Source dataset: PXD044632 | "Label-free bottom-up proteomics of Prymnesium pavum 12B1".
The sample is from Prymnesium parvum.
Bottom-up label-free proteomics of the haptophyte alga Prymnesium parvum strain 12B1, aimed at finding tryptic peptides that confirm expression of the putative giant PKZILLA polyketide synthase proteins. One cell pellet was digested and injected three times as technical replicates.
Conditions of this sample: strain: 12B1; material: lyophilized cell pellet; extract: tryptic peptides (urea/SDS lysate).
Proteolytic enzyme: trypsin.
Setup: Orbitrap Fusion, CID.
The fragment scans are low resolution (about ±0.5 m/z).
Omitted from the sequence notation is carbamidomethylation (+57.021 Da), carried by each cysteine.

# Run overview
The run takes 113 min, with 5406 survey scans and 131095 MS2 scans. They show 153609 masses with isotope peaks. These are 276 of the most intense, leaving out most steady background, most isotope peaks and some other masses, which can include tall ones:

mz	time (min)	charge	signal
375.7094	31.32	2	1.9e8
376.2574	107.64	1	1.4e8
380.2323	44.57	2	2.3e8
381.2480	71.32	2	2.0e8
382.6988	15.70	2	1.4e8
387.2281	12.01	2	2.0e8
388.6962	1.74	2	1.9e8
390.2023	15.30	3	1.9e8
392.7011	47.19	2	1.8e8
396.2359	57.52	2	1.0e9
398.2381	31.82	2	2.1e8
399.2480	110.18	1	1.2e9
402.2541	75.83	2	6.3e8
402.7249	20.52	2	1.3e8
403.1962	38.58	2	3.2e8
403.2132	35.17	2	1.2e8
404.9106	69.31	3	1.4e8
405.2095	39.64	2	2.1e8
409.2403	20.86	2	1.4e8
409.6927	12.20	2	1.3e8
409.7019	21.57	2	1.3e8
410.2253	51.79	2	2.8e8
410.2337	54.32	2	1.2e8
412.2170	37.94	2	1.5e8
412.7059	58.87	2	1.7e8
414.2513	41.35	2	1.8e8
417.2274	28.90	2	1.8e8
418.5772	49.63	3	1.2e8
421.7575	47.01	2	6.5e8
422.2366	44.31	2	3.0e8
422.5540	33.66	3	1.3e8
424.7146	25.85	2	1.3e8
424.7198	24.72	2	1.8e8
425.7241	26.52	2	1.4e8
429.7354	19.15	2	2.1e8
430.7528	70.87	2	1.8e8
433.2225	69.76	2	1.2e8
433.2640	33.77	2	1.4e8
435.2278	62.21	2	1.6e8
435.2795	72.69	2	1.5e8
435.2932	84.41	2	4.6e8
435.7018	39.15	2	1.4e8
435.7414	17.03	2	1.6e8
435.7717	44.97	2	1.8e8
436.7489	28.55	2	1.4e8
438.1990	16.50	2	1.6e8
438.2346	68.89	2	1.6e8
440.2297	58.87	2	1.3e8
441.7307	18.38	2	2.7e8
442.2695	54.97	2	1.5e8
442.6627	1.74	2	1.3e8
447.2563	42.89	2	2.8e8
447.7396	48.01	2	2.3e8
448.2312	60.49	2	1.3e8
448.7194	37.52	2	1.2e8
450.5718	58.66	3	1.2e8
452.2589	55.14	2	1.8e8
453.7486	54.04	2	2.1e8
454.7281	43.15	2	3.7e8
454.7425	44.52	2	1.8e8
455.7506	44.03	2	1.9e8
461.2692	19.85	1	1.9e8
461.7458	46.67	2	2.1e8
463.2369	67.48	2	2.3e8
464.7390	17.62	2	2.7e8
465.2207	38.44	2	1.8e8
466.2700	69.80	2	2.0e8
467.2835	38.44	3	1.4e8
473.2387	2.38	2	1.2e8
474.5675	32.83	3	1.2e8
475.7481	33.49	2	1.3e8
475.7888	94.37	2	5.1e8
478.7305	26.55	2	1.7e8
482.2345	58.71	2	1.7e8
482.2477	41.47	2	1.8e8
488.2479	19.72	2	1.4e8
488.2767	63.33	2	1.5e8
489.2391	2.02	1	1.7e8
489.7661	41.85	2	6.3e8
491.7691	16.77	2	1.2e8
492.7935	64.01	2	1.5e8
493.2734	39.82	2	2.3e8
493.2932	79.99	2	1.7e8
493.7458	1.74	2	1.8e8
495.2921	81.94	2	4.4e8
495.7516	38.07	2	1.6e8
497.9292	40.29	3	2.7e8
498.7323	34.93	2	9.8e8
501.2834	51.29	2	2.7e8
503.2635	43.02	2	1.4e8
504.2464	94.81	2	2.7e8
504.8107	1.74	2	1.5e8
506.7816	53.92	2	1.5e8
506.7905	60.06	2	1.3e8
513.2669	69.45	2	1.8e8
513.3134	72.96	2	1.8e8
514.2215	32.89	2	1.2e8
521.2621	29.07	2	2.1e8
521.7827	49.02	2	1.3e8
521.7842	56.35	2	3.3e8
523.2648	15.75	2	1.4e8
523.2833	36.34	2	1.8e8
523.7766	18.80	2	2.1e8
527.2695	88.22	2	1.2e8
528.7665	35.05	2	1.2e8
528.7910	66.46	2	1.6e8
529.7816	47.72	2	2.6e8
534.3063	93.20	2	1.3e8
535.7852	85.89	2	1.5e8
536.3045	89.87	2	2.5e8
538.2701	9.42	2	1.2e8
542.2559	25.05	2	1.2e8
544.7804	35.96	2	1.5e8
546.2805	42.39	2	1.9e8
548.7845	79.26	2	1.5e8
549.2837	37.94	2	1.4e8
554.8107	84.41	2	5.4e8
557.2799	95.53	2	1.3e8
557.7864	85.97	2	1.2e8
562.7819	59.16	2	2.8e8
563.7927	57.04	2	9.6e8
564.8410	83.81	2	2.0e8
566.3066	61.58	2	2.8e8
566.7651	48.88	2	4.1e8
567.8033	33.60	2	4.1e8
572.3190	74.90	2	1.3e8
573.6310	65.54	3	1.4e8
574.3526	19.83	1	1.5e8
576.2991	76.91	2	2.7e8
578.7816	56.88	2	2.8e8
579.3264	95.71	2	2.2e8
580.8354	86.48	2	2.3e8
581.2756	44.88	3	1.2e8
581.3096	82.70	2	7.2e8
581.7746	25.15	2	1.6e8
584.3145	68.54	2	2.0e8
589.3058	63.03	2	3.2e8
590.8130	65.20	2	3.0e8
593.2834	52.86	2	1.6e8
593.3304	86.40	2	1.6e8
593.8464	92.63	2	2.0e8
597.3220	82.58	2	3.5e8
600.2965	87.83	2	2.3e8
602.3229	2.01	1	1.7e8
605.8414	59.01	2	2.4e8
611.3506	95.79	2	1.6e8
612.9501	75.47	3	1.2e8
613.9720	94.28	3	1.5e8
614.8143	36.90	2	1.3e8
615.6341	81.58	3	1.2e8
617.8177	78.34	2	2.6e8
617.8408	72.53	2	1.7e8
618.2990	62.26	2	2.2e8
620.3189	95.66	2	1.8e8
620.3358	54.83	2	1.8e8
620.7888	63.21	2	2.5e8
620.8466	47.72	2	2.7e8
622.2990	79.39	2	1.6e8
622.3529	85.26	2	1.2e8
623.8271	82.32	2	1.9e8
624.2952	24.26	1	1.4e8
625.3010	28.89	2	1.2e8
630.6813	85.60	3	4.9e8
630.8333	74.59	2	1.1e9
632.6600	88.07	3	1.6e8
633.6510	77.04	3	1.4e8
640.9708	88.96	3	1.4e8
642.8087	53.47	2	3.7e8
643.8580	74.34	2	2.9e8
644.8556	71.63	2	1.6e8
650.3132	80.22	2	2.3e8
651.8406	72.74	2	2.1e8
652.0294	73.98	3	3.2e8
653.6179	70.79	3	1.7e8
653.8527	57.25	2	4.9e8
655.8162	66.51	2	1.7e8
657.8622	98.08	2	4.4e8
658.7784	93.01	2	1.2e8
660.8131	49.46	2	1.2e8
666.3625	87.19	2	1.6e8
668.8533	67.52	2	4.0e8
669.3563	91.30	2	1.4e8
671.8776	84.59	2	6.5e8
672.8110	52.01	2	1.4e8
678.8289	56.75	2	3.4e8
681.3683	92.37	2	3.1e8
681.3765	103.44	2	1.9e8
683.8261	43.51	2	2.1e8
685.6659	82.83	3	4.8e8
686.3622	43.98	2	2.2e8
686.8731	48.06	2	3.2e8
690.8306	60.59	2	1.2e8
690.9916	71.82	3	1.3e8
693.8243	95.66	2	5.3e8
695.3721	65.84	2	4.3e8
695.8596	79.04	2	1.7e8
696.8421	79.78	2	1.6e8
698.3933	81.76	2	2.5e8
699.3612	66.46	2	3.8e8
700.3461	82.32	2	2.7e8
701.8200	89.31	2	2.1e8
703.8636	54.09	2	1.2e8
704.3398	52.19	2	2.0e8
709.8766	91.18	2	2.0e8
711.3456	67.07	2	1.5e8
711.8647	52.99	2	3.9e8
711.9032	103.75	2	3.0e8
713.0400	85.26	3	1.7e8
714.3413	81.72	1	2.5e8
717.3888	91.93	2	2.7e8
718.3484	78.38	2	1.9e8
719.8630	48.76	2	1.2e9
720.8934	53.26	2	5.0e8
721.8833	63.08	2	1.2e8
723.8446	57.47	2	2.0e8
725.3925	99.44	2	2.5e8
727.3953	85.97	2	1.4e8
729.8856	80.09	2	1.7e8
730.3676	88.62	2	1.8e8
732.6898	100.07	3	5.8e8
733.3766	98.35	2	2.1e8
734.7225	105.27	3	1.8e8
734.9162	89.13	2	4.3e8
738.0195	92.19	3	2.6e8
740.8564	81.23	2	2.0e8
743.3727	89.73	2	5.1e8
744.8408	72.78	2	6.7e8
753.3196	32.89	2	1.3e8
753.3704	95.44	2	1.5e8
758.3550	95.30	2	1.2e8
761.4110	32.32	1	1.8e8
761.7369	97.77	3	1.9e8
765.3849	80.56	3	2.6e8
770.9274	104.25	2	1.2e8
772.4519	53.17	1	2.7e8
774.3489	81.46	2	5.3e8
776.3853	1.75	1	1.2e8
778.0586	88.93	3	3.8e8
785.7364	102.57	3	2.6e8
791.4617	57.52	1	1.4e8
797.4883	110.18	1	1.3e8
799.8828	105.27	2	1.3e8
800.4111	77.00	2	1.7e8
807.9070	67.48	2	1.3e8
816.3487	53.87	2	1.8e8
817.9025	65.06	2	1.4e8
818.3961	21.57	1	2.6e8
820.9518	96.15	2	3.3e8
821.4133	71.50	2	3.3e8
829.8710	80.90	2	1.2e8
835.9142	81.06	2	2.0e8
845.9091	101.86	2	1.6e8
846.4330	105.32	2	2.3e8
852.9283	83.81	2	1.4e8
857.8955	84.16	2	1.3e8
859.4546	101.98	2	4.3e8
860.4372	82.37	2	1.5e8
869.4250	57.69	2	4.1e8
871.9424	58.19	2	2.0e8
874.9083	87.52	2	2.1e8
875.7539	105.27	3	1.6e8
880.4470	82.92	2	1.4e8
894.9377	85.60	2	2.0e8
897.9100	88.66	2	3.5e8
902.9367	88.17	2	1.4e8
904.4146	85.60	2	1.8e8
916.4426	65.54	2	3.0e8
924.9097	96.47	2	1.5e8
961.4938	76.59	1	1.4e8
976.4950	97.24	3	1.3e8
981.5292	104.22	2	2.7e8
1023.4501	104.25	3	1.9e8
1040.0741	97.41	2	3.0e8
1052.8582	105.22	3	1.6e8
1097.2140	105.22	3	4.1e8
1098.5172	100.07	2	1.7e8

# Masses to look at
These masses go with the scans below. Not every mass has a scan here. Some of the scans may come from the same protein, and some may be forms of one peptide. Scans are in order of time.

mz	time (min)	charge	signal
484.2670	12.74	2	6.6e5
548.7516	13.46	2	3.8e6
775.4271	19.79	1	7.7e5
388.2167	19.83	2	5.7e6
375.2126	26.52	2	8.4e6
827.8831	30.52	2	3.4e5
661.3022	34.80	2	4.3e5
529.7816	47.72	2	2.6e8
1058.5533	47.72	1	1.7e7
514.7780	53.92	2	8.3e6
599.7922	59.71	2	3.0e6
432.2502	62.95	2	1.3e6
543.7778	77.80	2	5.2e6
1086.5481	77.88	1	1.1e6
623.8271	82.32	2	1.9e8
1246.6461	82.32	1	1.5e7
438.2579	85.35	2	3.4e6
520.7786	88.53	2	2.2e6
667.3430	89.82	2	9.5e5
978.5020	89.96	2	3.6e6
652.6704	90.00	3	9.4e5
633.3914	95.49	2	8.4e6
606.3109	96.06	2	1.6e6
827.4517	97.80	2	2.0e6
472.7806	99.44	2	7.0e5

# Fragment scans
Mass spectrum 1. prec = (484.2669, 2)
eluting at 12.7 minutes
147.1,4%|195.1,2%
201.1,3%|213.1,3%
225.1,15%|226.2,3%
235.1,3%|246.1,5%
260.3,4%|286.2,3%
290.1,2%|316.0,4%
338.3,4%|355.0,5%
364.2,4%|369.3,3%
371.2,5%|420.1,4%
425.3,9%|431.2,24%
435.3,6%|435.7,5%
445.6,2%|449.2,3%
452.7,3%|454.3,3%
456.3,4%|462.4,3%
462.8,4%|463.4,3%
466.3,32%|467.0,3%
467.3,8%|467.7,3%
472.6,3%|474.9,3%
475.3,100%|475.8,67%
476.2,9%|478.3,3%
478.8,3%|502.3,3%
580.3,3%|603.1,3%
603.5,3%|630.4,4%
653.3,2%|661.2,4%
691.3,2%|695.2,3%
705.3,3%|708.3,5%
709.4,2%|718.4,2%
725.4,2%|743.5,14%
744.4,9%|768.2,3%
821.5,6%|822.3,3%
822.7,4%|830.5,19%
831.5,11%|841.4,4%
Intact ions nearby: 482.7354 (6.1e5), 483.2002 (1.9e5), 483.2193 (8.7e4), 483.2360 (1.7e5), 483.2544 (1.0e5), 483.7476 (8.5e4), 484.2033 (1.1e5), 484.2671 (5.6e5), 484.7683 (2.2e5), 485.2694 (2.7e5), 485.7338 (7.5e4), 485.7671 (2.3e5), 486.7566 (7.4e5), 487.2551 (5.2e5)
Top hit: HSLQNQLK [0.99]
Source protein: Protein kinase domain-containing protein (AB1Y20_005258, A0AB34J3R1)
Interpreted peaks:
y2 260.3
y4 502.3
y5 630.4
y6 743.5
y7 830.5
b2 225.1
b3 338.3
b4 466.3
b5 580.3
b7 821.5
b4-NH3 449.2
parent-H2O++ 475.3
y6 13C 744.4
y7 13C 831.5

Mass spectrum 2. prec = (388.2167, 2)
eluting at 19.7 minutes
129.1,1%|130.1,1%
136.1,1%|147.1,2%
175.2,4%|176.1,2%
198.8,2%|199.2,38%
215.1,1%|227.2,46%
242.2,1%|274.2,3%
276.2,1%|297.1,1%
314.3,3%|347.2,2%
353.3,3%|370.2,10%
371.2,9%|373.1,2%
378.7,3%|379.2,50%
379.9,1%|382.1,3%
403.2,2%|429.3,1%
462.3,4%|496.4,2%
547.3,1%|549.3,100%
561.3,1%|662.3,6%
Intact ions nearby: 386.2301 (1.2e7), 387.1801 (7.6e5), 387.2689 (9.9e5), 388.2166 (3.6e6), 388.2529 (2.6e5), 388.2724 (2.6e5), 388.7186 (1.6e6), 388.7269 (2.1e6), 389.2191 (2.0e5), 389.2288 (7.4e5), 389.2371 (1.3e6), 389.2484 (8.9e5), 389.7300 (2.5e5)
Top hit: ILSDATR [0.99]
Source protein: DUF2854 domain-containing protein (AB1Y20_015473, A0AB34K0B4)
Interpreted peaks:
y1 175.2
y4 462.3
y5 549.3
y6 662.3
b2 227.2
b3 314.3
b4 429.3
a2 199.2
parent-H2O++ 379.2

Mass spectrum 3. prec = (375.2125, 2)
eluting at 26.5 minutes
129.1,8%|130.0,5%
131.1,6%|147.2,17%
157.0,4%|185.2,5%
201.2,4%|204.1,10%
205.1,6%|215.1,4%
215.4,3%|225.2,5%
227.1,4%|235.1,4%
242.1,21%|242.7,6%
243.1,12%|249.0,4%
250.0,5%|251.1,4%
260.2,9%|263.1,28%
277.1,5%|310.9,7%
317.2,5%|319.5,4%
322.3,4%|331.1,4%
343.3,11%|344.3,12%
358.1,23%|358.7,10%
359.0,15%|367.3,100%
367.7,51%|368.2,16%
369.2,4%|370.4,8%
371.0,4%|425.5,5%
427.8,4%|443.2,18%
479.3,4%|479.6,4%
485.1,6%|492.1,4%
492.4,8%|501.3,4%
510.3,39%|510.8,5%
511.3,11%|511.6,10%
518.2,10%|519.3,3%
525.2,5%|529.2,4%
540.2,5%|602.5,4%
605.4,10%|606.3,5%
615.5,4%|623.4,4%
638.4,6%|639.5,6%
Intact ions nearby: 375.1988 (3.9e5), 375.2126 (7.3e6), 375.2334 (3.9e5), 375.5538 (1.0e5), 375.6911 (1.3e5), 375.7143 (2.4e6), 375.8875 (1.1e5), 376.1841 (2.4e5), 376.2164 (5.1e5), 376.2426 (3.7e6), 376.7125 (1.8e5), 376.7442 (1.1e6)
Top hit: unknown

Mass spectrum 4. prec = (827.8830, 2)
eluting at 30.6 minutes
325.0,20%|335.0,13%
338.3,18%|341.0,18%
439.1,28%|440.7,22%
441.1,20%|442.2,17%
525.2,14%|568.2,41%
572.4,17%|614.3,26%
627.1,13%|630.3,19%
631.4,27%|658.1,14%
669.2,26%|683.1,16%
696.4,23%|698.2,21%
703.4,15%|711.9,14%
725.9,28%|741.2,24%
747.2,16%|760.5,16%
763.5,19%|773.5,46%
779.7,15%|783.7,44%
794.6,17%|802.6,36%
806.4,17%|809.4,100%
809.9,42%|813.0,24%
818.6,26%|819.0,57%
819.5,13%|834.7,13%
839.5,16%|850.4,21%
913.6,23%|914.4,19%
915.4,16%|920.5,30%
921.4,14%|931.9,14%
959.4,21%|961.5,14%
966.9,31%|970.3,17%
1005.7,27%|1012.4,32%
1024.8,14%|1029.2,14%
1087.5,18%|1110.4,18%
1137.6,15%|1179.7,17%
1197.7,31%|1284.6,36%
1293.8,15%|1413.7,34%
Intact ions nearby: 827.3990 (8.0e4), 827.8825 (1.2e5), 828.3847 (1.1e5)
Top hit: LQESSSQAQQETYR [0.99]
Source protein: Centrosomal protein POC5 (AB1Y20_019064, A0AB34JTX5)
Interpreted peaks:
y2 338.3
y3 439.1
y4 568.2
y5 696.4
y9 1110.4
y10 1197.7
y11 1284.6
y12 1413.7
b7 760.5
b9 959.4
b10 1087.5
y6-H2O 806.4
b6-H2O 614.3
parent-H2O++ 819.0

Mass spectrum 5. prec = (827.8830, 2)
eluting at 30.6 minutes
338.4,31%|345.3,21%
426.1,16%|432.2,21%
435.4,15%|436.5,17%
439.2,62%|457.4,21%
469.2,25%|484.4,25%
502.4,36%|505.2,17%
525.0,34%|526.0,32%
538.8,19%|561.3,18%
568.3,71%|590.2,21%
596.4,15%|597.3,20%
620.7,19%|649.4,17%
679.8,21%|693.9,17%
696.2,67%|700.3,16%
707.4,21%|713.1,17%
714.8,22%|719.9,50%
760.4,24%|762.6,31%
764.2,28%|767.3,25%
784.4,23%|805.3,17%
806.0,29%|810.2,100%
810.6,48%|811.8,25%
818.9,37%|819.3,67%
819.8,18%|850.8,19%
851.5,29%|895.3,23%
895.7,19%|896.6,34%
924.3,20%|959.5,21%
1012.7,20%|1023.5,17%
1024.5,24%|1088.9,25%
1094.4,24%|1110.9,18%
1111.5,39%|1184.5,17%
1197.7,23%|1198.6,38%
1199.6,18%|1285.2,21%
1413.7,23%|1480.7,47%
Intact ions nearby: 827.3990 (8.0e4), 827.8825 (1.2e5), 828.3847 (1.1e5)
Same precursor as scan 4 and at about the same time. Shared peaks include scan 4's b7, b9, y2, y3, y4, y5, y10 and y12.
Top hit: LQESSSQAQQETYR [0.98]
Source protein: Centrosomal protein POC5 (AB1Y20_019064, A0AB34JTX5)
Interpreted peaks:
y2 338.4
y3 439.2
y4 568.3
y5 696.2
y7 895.3
y8 1023.5
y10 1197.7
y12 1413.7
y12++ 707.4
b7 760.4
b9 959.5
b13 1480.7
parent-H2O++ 819.3

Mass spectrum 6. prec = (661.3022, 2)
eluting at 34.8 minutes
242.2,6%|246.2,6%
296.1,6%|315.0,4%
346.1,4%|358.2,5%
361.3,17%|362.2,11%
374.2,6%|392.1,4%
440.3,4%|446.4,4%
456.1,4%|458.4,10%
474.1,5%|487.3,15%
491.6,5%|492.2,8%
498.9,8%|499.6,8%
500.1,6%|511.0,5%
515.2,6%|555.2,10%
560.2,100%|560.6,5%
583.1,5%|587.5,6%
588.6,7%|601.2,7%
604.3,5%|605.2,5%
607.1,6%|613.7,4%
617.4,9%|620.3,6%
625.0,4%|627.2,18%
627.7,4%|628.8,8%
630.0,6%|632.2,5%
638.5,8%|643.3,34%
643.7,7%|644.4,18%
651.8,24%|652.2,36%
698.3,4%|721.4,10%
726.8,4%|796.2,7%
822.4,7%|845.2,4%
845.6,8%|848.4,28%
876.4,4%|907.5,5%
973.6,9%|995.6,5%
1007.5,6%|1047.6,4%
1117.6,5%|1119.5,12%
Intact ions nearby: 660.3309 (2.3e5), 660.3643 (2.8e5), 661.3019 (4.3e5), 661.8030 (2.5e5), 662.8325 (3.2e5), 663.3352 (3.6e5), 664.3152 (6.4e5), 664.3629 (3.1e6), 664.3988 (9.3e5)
Top hit: AMPEATGDTVSSR [0.90]
Source protein: Apple domain-containing protein (AB1Y20_009341, A0AB34K1B9)
Interpreted peaks:
y7 721.4
y7++ 361.3
y8 822.4
y11 1119.5
y11++ 560.2
b6 601.2
b10 973.6
y9-NH3 876.4
parent-H2O++ 652.2

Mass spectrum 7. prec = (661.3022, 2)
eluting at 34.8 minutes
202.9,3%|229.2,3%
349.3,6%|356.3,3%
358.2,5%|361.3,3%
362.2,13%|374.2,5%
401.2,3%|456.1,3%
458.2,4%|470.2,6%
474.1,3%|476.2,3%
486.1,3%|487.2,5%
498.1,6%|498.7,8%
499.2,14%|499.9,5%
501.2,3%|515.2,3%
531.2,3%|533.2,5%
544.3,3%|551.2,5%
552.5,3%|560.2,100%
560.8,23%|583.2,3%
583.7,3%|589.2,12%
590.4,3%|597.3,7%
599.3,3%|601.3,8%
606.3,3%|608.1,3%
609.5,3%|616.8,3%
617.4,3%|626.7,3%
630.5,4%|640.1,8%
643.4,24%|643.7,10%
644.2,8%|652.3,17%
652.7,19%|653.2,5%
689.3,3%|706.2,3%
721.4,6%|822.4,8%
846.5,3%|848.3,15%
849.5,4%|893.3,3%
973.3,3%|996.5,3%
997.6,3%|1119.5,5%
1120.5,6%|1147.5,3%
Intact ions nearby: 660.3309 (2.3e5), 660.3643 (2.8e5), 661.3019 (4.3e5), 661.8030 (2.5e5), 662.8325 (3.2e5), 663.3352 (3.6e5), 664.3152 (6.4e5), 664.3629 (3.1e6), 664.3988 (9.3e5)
The same precursor as scan 6 and at about the same time. Recurring here: scan 6's b6, y7, y8 and y11++.
Top hit: AMPEATGDTVSSR [0.99]
Source protein: Apple domain-containing protein (AB1Y20_009341, A0AB34K1B9)
Interpreted peaks:
y3 349.3
y7 721.4
y8 822.4
y11++ 560.2
b6 601.3
b12 1147.5
b6-H2O 583.2
a4 401.2
parent-H2O++ 652.3

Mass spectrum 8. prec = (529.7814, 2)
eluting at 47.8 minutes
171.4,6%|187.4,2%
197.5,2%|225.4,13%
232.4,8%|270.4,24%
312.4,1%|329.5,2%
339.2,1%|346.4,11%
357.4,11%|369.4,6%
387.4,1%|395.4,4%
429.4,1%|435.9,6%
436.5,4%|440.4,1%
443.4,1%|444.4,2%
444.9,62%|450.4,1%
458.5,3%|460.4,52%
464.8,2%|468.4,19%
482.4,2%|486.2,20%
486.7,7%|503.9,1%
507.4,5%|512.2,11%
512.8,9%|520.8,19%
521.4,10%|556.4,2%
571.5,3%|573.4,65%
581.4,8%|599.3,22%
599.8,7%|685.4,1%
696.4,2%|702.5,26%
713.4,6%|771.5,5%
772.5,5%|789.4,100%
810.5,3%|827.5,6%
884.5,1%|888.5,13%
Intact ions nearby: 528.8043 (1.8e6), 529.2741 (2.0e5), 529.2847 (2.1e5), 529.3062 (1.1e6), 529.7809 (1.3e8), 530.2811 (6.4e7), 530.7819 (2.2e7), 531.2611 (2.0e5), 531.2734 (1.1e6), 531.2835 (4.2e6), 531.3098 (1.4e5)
Top hit: GLVSEINNGR [0.99]
Source protein: Uncharacterized protein (AB1Y20_008393, A0AB34ISZ6)
Interpreted peaks:
y2 232.4
y3 346.4
y4 460.4
y5 573.4
y6 702.5
y7 789.4
y7++ 395.4
y8 888.5
y8++ 444.9
b2 171.4
b3 270.4
b4 357.4
b5 486.2
b6 599.3
b7 713.4
b8 827.5
y7-H2O 771.5
b5-H2O 468.4
b6-H2O 581.4
b8-NH3 810.5
a6 571.5
parent-H2O++ 520.8

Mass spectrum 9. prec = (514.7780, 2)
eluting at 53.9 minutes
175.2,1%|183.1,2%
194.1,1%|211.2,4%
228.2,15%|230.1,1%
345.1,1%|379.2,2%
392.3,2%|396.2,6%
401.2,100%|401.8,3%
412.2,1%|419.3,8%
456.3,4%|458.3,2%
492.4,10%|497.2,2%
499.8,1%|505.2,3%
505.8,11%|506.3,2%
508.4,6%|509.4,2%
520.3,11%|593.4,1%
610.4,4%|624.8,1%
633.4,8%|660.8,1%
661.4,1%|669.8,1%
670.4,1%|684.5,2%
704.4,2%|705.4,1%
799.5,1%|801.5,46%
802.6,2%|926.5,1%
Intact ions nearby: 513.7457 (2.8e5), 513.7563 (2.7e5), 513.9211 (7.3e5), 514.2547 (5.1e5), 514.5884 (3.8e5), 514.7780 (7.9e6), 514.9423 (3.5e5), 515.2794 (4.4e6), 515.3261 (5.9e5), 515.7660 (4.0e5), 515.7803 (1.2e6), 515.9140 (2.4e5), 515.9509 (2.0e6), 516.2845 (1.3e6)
Top hit: LNPALTPM[Oxidation]R [0.99]
Source protein: Uncharacterized protein (AB1Y20_008393, A0AB34ISZ6)
Interpreted peaks:
y1 175.2
y3 419.3
y4 520.3
y5 633.4
y7 801.5
b2 228.2
b4 396.2
b6 610.4
b2-NH3 211.2
b5-NH3 492.4
y3-H2O or y7++ 401.2
parent-H2O++ 505.8
y7 13C 802.6

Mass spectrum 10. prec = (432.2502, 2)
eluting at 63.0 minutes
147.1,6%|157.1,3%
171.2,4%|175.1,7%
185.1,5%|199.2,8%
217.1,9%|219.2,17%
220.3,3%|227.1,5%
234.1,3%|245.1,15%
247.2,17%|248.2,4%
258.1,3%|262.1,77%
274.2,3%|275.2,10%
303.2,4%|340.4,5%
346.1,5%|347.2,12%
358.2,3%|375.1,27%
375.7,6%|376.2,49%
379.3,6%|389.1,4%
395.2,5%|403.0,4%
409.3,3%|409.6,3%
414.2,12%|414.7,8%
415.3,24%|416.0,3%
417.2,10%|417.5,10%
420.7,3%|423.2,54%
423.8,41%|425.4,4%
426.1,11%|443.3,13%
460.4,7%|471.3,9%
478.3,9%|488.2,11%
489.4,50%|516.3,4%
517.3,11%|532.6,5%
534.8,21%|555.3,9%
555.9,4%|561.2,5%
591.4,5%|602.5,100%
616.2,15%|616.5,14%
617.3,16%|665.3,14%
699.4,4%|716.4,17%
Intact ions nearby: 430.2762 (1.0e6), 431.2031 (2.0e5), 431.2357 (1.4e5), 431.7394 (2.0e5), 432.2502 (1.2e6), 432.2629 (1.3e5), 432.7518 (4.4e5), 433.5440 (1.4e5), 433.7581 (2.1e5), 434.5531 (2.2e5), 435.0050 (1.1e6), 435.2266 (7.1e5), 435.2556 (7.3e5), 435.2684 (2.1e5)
Top hit: FNLLTQK [0.99]
Source protein: PDZ domain-containing protein (AB1Y20_010386, A0AB34IPN6)
Interpreted peaks:
y1 147.1
y2 275.2
y3 376.2
y4 489.4
y5 602.5
y6 716.4
b2 262.1
b3 375.1
b4 488.2
y2-NH3 258.1
b2-NH3 245.1
a2 234.1
a3 347.2
b4-NH3 or y4-H2O 471.3
parent-H2O++ 423.2

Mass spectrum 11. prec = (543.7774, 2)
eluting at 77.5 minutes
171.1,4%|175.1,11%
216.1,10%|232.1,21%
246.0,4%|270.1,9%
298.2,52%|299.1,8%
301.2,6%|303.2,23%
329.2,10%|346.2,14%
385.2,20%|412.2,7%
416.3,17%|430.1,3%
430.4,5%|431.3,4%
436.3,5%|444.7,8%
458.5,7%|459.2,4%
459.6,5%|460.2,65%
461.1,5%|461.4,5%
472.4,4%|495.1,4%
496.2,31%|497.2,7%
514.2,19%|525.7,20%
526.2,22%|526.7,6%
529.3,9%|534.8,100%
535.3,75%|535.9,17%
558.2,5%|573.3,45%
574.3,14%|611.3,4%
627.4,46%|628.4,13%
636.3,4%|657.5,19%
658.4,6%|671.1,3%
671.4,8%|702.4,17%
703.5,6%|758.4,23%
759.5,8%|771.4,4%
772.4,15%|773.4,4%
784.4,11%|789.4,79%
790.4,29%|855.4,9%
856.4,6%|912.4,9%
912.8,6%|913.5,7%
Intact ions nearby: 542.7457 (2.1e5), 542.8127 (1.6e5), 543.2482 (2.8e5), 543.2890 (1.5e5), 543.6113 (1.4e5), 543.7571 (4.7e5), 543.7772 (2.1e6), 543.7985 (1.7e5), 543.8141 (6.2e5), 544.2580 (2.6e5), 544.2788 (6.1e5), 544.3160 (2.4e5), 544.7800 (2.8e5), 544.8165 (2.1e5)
Against scan 8, this peptide measures about 27.99 Da heavier. Shared peaks include scan 8's y2, y3, y4, y5, y6, y7 and y8++. Moved by the same mass: that scan's b3 to 298.2, b4 to 385.2, b5 to 514.2, b6 to 627.4, b8 to 855.4.
Top hit: [Formyl]-GLVSEINNGR [0.90]
Source protein: Uncharacterized protein (AB1Y20_008393, A0AB34ISZ6)
Interpreted peaks:
y1 175.1
y2 232.1
y3 346.2
y4 460.2
y5 573.3
y6 702.4
y7 789.4
y8++ 444.7
b3 298.2
b4 385.2
b5 514.2
b6 627.4
b8 855.4
b9 912.4
y3-NH3 329.2
y7-H2O 771.4
y7-NH3 772.4
b5-H2O 496.2
a2 171.1
a3 270.1
parent-H2O++ 534.8
y4 13C 461.1
b5-H2O 13C 497.2
y5 13C 574.3
b6 13C 628.4
y6 13C 703.5
y7-NH3 13C 773.4
y7 13C 790.4
b8 13C 856.4

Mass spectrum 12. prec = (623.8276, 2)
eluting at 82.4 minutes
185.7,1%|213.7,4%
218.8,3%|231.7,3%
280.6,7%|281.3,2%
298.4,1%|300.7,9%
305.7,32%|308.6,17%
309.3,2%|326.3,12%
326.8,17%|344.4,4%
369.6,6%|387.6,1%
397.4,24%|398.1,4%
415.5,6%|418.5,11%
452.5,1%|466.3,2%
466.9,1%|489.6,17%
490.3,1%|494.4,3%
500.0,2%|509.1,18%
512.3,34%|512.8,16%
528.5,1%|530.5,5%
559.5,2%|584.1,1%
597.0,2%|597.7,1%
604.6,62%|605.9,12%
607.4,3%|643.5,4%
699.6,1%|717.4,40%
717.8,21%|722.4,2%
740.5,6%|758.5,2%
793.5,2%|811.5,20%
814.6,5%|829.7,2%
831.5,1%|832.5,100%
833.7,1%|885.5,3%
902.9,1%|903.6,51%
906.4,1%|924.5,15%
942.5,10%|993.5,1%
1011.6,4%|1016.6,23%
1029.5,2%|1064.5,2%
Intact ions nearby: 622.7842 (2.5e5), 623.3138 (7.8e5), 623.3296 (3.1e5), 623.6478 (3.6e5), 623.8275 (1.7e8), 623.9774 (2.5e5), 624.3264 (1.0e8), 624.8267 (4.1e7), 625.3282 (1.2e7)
Top hit: ETLADLDALSAK [0.99]
Source protein: Uncharacterized protein (AB1Y20_008393, A0AB34ISZ6)
Interpreted peaks:
y4 418.5
y5 489.6
y6 604.6
y7 717.4
y8 832.5
y9 903.6
y10 1016.6
y10++ 509.1
b3 344.4
b4 415.5
b5 530.5
b6 643.5
b7 758.5
b8 829.7
b9 942.5
y8-H2O 814.6
y9-H2O 885.5
b3-H2O 326.3
b4-H2O 397.4
b5-H2O 512.3
b7-H2O 740.5
b8-H2O 811.5
b9-H2O 924.5
b10-H2O 1011.6

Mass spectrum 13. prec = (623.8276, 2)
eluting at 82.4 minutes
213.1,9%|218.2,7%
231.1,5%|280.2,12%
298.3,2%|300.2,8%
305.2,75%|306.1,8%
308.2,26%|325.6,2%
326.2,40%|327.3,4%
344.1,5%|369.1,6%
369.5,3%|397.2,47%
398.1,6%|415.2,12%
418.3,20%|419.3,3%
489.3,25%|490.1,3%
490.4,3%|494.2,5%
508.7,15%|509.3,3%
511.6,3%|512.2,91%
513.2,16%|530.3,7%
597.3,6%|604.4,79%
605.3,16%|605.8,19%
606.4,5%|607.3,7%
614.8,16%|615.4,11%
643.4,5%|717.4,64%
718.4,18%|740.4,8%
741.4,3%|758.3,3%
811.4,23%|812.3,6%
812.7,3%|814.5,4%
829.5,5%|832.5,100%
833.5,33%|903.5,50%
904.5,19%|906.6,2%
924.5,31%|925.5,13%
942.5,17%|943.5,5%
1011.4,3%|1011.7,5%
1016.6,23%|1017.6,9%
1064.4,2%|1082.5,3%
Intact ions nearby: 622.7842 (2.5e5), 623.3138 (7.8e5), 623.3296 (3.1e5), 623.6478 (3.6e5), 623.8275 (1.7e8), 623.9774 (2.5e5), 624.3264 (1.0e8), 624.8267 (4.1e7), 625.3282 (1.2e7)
Same precursor as scan 12 and at about the same time. Recurring here: scan 12's y4, y5, y6, y7, y8, y9, y10 and y10++.
Top hit: ETLADLDALSAK [0.99]
Source protein: Uncharacterized protein (AB1Y20_008393, A0AB34ISZ6)
Interpreted peaks:
y2 218.2
y3 305.2
y4 418.3
y5 489.3
y6 604.4
y7 717.4
y8 832.5
y9 903.5
y10 1016.6
y10++ 508.7
b2 231.1
b3 344.1
b4 415.2
b5 530.3
b6 643.4
b7 758.3
b8 829.5
b9 942.5
y8-H2O 814.5
b2-H2O 213.1
b3-H2O 326.2
b4-H2O 397.2
b5-H2O 512.2
b7-H2O 740.4
b8-H2O 811.4
b9-H2O 924.5
b11-H2O 1082.5
parent-H2O++ 614.8
b4-H2O 13C 398.1
y4 13C 419.3
b5-H2O 13C 513.2
y6 13C 605.3
y7 13C 718.4
b7-H2O 13C 741.4
b8-H2O 13C 812.3
y8 13C 833.5
y9 13C 904.5
b9-H2O 13C 925.5
b9 13C 943.5
y10 13C 1017.6

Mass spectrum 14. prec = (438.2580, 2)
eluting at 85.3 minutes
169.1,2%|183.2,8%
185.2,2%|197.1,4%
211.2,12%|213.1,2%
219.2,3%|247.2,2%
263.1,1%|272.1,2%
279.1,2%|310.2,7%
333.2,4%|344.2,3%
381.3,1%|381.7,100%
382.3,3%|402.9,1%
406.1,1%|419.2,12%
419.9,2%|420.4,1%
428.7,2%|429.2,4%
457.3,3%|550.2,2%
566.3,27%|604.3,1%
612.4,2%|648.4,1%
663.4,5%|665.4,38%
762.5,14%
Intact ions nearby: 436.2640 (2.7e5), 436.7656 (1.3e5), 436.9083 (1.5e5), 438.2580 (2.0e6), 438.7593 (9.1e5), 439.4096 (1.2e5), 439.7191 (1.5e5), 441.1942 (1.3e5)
Top hit: IPVFFPR [0.99]
Source protein: RNA-binding S4 domain-containing protein (AB1Y20_010786, A0AB34IQH3)
Interpreted peaks:
y2 272.1
y3 419.2
y4 566.3
y5 665.4
y5++ 333.2
y6 762.5
y6++ 381.7
b2 211.2
b3 310.2
b4 457.3
b5 604.3
a2 183.2

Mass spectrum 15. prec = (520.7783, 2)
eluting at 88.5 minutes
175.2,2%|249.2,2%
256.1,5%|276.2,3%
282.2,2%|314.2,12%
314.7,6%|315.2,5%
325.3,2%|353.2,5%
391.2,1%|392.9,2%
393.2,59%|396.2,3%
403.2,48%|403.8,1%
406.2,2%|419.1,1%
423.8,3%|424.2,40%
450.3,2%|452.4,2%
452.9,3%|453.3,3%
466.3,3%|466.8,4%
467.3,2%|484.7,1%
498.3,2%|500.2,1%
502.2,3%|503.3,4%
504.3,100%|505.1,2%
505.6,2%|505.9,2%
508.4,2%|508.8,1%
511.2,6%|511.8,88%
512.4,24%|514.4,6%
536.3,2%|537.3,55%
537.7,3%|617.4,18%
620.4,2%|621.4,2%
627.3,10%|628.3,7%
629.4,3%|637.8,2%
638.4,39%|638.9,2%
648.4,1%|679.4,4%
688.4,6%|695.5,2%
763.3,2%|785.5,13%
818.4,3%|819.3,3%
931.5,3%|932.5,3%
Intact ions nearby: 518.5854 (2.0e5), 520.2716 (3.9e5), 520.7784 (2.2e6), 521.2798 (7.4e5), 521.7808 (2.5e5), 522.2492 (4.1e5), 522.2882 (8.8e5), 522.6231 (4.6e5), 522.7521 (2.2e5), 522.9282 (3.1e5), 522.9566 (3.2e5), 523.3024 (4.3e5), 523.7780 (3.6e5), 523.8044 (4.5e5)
Top hit: [Formyl]-LNPALTPMR [0.90]
Source protein: Uncharacterized protein (AB1Y20_008393, A0AB34ISZ6)
Interpreted peaks:
y1 175.2
y3 403.2
y4 504.3
y5 617.4
y6 688.4
y7 785.5
y7++ 393.2
b2 256.1
b3 353.2
b4 424.2
b5 537.3
b6 638.4
a3 325.3
a4 396.2
parent-H2O++ 511.8

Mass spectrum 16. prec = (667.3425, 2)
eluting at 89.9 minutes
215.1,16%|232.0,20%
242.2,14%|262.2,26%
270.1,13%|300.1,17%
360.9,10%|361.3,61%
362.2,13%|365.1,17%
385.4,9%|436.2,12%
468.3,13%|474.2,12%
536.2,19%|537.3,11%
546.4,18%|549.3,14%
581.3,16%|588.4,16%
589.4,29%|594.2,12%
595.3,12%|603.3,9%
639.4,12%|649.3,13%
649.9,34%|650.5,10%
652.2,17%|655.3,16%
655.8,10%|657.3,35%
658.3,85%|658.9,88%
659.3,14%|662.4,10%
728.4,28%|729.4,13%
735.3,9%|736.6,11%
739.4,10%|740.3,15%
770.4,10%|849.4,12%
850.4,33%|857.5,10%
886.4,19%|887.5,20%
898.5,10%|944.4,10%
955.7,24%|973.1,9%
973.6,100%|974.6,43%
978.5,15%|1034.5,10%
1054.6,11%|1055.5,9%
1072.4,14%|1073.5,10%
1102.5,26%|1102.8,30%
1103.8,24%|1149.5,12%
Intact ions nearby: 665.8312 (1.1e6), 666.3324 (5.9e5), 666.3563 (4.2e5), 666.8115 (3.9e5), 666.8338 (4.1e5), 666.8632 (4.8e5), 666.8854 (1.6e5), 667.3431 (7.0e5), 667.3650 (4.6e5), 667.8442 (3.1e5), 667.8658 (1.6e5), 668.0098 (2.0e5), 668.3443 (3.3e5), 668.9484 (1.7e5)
Top hit: ACEPTLLLAMSK [0.99]
Source protein: Cyclic nucleotide-binding domain-containing protein (AB1Y20_016521, A0AB34IA12)
Interpreted peaks:
y3 365.1
y4 436.2
y5 549.3
y6 662.4
y9 973.6
y10 1102.8
b2 232.0
b3 361.3
b8 898.5
parent-H2O++ 658.3
b3 13C 362.2
y9 13C 974.6
y10 13C 1103.8

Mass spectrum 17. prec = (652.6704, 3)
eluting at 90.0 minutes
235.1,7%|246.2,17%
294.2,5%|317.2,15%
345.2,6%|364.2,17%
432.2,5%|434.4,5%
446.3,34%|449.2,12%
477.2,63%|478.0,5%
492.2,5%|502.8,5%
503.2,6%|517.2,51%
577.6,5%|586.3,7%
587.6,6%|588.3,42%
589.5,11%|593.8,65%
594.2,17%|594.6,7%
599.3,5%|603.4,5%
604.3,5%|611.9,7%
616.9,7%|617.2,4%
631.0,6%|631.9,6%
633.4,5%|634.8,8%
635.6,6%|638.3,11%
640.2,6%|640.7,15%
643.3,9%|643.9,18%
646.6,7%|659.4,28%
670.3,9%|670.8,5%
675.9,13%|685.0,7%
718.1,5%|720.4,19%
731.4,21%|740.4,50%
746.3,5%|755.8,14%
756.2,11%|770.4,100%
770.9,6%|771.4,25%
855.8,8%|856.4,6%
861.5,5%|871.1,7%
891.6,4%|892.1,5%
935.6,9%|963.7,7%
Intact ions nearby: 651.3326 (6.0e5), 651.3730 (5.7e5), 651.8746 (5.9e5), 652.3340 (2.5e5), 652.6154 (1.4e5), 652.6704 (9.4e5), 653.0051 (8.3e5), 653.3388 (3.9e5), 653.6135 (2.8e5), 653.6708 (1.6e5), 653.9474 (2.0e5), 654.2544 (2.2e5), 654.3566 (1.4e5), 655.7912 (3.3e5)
Top hit: YAELPPVPLETSAAAEAAR [0.99]
Source protein: DUF2854 domain-containing protein (AB1Y20_015473, A0AB34K0B4)
Interpreted peaks:
y2 246.2
y3 317.2
y4 446.3
y5 517.2
y6 588.3
y7 659.4
y12++ 593.8
y15++ 740.4
y17++ 861.5
b2 235.1
b3 364.2
b4 477.2
b7 770.4
b13++ 685.0
b14++ 720.4
b15++ 755.8
b17++ 855.8
b18++ 891.6
y15-H2O++ 731.4
b13-H2O++ 675.9
y13++ or a6 643.3
y6 13C 589.5

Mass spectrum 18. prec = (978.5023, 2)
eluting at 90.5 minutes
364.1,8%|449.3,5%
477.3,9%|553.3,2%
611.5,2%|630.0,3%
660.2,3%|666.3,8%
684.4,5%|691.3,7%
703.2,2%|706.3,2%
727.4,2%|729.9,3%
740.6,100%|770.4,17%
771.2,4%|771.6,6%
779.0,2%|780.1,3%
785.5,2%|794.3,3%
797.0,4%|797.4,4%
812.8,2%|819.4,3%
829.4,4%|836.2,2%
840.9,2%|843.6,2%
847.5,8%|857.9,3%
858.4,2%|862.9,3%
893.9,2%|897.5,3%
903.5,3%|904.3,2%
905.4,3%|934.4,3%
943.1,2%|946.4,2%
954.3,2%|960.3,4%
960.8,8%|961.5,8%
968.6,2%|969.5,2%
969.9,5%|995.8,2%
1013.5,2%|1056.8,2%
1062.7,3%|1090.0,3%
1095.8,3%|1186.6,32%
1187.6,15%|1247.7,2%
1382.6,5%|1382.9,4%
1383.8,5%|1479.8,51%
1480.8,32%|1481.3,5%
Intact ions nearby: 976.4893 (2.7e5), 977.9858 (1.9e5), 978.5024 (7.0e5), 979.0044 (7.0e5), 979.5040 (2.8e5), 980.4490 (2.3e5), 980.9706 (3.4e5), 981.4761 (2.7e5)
Same neutral mass as scan 17, in a different charge state and at about the same time. The peaks in common include scan 17's b3, b4, b7 and y15++.
Top hit: YAELPPVPLETSAAAEAAR [0.90]
Source protein: DUF2854 domain-containing protein (AB1Y20_015473, A0AB34K0B4)
Interpreted peaks:
y9 847.5
y12 1186.6
y14 1382.9
y15 1479.8
y15++ 740.6
y16++ 797.0
b3 364.1
b4 477.3
b7 770.4
y9-H2O 829.4
a4 449.3
b7 13C 771.2
y12 13C 1187.6
y15 13C 1480.8

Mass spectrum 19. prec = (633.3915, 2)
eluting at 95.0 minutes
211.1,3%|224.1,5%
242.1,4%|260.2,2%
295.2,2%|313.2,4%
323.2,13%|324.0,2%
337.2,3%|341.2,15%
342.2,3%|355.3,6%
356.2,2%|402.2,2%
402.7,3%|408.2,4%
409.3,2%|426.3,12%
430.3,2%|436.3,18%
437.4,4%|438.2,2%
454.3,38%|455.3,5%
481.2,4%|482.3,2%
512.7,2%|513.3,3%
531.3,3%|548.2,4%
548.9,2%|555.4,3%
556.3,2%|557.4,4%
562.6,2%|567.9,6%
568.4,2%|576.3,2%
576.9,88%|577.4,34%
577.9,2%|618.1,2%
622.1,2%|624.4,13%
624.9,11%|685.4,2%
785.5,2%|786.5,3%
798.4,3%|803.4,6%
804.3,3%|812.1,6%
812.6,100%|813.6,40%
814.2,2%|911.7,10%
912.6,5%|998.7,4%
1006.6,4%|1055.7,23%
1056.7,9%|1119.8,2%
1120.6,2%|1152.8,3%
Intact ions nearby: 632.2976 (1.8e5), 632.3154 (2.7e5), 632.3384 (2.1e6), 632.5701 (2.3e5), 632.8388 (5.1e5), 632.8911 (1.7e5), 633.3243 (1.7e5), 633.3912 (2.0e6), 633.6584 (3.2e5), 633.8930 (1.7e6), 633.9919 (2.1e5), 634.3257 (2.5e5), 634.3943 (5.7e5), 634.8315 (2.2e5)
Top hit: IPGSVPALTGLIK [0.99]
Source protein: Uncharacterized protein (AB1Y20_008393, A0AB34ISZ6)
Interpreted peaks:
y2 260.2
y4 430.3
y5 531.3
y6++ 323.2
y8 812.6
y9 911.7
y10 998.7
y11 1055.7
y12 1152.8
y12++ 576.9
b2 211.1
b5 454.3
b11 1006.6
b12 1119.8
b4-H2O 337.2
b5-H2O 436.3
a5 426.3
parent-H2O++ 624.4
b5-H2O 13C 437.4
b5 13C 455.3
y8 13C 813.6
y9 13C 912.6
y11 13C 1056.7

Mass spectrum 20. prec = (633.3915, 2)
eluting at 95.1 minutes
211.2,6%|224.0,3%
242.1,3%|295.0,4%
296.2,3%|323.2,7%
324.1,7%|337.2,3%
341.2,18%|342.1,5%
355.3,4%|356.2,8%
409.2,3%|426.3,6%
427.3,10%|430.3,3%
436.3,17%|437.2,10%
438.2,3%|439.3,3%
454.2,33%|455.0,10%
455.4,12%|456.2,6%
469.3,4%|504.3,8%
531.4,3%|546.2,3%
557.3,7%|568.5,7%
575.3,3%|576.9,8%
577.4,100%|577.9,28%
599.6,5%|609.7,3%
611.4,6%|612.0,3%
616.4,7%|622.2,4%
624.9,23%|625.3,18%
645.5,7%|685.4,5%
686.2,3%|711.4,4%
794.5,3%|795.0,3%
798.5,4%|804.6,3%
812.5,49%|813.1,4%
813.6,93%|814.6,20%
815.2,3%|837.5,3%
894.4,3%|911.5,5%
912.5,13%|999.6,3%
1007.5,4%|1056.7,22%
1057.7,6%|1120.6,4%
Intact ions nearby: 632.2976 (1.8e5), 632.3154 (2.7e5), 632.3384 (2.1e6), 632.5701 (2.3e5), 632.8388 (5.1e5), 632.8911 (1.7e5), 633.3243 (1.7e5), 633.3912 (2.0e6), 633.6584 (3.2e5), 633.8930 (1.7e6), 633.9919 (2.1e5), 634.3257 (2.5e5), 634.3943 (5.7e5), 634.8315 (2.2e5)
Same precursor as scan 19 and at about the same time. Shared peaks include scan 19's b2, b5, y4, y5, y8 and y9.
Top hit: IPGSVPALTGLIK [0.99]
Source protein: Uncharacterized protein (AB1Y20_008393, A0AB34ISZ6)
Interpreted peaks:
y4 430.3
y5 531.4
y8 812.5
y9 911.5
b2 211.2
b5 454.2
b7 622.2
y2-H2O 242.1
y3-NH3 356.2
y8-H2O 794.5
b4-H2O 337.2
b5-H2O 436.3
a5 426.3
parent-NH3++ 625.3
b5 13C 455.0

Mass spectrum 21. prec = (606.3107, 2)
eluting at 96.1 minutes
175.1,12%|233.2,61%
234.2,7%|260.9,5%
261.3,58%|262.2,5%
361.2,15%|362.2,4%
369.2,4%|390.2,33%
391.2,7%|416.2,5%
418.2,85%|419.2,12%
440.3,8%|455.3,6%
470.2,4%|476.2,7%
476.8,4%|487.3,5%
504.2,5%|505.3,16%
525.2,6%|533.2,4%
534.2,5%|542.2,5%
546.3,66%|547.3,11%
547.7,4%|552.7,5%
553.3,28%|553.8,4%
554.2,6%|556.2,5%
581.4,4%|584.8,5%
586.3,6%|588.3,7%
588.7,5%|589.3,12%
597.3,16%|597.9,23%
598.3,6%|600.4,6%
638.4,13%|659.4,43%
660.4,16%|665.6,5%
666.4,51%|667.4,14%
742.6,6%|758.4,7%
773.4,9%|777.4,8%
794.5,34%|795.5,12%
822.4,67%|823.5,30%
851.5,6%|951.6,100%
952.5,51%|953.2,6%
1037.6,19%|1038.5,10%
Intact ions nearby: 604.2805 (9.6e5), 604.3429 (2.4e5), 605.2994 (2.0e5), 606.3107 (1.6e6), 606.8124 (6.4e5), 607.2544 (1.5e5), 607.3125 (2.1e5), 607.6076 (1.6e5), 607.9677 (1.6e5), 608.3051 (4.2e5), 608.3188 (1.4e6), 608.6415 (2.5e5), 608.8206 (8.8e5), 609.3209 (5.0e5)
Top hit: IM[Oxidation]EYIRSQR [0.99]
Source protein: 5'-3' exoribonuclease 2 (AB1Y20_021176, A0AB34JJD9)
Interpreted peaks:
y1 175.1
y4 546.3
y5 659.4
y7 951.6
y7++ 476.2
b2 261.3
b4 553.3
b5 666.4
b8 1037.6
a2 233.2
a4 525.2
a5 638.4
y3 or b3 390.2
y6 or b6 822.4
parent-H2O++ 597.3
y4 13C 547.3
y5 13C 660.4
b5 13C 667.4
y7 13C 952.5
b8 13C 1038.5

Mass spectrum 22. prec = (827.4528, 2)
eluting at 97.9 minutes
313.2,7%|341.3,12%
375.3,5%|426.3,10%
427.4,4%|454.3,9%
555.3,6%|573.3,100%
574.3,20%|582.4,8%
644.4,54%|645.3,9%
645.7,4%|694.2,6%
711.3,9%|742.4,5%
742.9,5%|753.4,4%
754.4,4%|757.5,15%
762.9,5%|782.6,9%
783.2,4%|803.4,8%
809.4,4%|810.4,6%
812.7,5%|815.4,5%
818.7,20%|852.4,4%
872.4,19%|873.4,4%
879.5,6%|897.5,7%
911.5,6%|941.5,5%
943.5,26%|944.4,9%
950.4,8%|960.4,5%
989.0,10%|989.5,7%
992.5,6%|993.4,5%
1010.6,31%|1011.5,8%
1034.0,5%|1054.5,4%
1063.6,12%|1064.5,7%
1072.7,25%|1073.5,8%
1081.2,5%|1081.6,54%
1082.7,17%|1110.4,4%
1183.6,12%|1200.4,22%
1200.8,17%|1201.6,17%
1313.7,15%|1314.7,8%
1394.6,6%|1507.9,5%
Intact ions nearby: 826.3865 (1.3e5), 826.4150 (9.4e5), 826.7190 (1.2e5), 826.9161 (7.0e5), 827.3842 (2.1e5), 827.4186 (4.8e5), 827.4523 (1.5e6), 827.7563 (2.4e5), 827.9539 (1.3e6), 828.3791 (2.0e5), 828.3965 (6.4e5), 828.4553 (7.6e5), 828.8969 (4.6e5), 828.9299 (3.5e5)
Top hit: GIGLIQEADLAPTDLK [0.99]
Source protein: Cyclic nucleotide-binding domain-containing protein (AB1Y20_016521, A0AB34IA12)
Interpreted peaks:
y3 375.3
y5 573.3
y6 644.4
y7 757.5
y8 872.4
y9 943.5
y10 1072.7
y11 1200.4
y12 1313.7
y14++ 742.4
b4 341.3
b5 454.3
b6 582.4
b7 711.3
b8 782.6
b9 897.5
b10 1010.6
b11 1081.6
b14 1394.6
b15 1507.9
y5-H2O 555.3
y10-H2O 1054.5
y11-NH3 1183.6
b7-NH3 694.2
b9-H2O 879.5
b10-H2O 992.5
b11-H2O 1063.6
a4 313.2
a5 426.3
parent-H2O++ 818.7
y5 13C 574.3
y6 13C 645.3
y8 13C 873.4
y9 13C 944.4
b10 13C 1011.5
y10 13C 1073.5
b11 13C 1082.7
y12 13C 1314.7

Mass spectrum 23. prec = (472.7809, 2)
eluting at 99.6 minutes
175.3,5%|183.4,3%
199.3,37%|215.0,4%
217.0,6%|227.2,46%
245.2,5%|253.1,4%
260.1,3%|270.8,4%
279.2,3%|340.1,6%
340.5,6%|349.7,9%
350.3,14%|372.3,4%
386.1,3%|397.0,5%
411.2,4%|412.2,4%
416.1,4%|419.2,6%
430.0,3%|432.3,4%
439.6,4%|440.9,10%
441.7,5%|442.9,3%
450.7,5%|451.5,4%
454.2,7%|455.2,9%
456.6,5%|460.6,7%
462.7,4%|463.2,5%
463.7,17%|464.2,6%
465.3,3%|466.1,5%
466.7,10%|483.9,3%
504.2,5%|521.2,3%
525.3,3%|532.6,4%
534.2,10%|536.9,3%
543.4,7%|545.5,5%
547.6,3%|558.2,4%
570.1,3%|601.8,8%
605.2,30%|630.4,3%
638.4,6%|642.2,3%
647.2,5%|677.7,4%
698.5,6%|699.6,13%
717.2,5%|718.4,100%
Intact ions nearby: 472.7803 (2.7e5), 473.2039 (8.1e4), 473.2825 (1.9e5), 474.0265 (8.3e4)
Top hit: LLLADMLR [0.85]
Source protein: Beta-carotene isomerase D27-like C-terminal domain-containing protein (AB1Y20_001283, A0AB34K888)
Interpreted peaks:
y3 419.2
y4 534.2
y5 605.2
y6 718.4
b2 227.2
b4 411.2
a2 199.3
parent-H2O++ 463.7

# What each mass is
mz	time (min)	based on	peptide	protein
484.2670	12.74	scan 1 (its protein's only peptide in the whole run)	HSLQNQLK	Protein kinase domain-containing protein (A0AB34J3R1) (rests on one peptide)
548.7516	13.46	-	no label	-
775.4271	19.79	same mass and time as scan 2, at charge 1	ILSDATR	DUF2854 domain-containing protein (A0AB34K0B4)
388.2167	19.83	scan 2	ILSDATR	DUF2854 domain-containing protein (A0AB34K0B4)
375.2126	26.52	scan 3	no label	-
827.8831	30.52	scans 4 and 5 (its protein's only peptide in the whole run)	LQESSSQAQQETYR	Centrosomal protein POC5 (A0AB34JTX5) (rests on one peptide)
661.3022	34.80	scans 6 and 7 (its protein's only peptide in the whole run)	AMPEATGDTVSSR	Apple domain-containing protein (A0AB34K1B9) (rests on one peptide)
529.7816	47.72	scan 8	GLVSEINNGR	Uncharacterized protein (A0AB34ISZ6)
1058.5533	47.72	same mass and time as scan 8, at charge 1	GLVSEINNGR	Uncharacterized protein (A0AB34ISZ6)
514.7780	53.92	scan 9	LNPALTPM[Oxidation]R	Uncharacterized protein (A0AB34ISZ6)
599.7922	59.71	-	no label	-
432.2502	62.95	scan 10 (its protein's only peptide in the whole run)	FNLLTQK	PDZ domain-containing protein (A0AB34IPN6) (rests on one peptide)
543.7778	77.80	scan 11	[Formyl]-GLVSEINNGR	Uncharacterized protein (A0AB34ISZ6)
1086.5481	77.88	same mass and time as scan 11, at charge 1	[Formyl]-GLVSEINNGR	Uncharacterized protein (A0AB34ISZ6)
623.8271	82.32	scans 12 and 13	ETLADLDALSAK	Uncharacterized protein (A0AB34ISZ6)
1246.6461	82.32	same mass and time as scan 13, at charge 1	ETLADLDALSAK	Uncharacterized protein (A0AB34ISZ6)
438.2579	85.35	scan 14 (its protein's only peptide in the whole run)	IPVFFPR	RNA-binding S4 domain-containing protein (A0AB34IQH3) (rests on one peptide)
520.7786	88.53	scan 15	[Formyl]-LNPALTPMR	Uncharacterized protein (A0AB34ISZ6)
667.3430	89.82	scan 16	ACEPTLLLAMSK	Cyclic nucleotide-binding domain-containing protein (A0AB34IA12)
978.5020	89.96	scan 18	YAELPPVPLETSAAAEAAR	DUF2854 domain-containing protein (A0AB34K0B4)
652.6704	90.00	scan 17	YAELPPVPLETSAAAEAAR	DUF2854 domain-containing protein (A0AB34K0B4)
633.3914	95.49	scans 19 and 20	IPGSVPALTGLIK	Uncharacterized protein (A0AB34ISZ6)
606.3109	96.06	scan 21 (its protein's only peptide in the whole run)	IM[Oxidation]EYIRSQR	5'-3' exoribonuclease 2 (A0AB34JJD9) (rests on one peptide)
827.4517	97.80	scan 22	GIGLIQEADLAPTDLK	Cyclic nucleotide-binding domain-containing protein (A0AB34IA12)
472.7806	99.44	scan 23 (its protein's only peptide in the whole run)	LLLADMLR	Beta-carotene isomerase D27-like C-terminal domain-containing protein (A0AB34K888) (rests on one peptide)

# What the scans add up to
- Scans 2, 17 and 18: 2 peptides of DUF2854 domain-containing protein (AB1Y20_015473, A0AB34K0B4). These scans cover residues 77-95 and 106-112 of its 236 residues.
- Scans 8, 9, 11, 12, 13, 15, 19 and 20: 4 peptides of Uncharacterized protein (AB1Y20_008393, A0AB34ISZ6). These scans cover residues 32-52, 205-214 and 229-241 of its 271 residues.
- Scans 16 and 22: 2 peptides of Cyclic nucleotide-binding domain-containing protein (AB1Y20_016521, A0AB34IA12). These scans cover residues 153-168 and 273-284 of its 611 residues.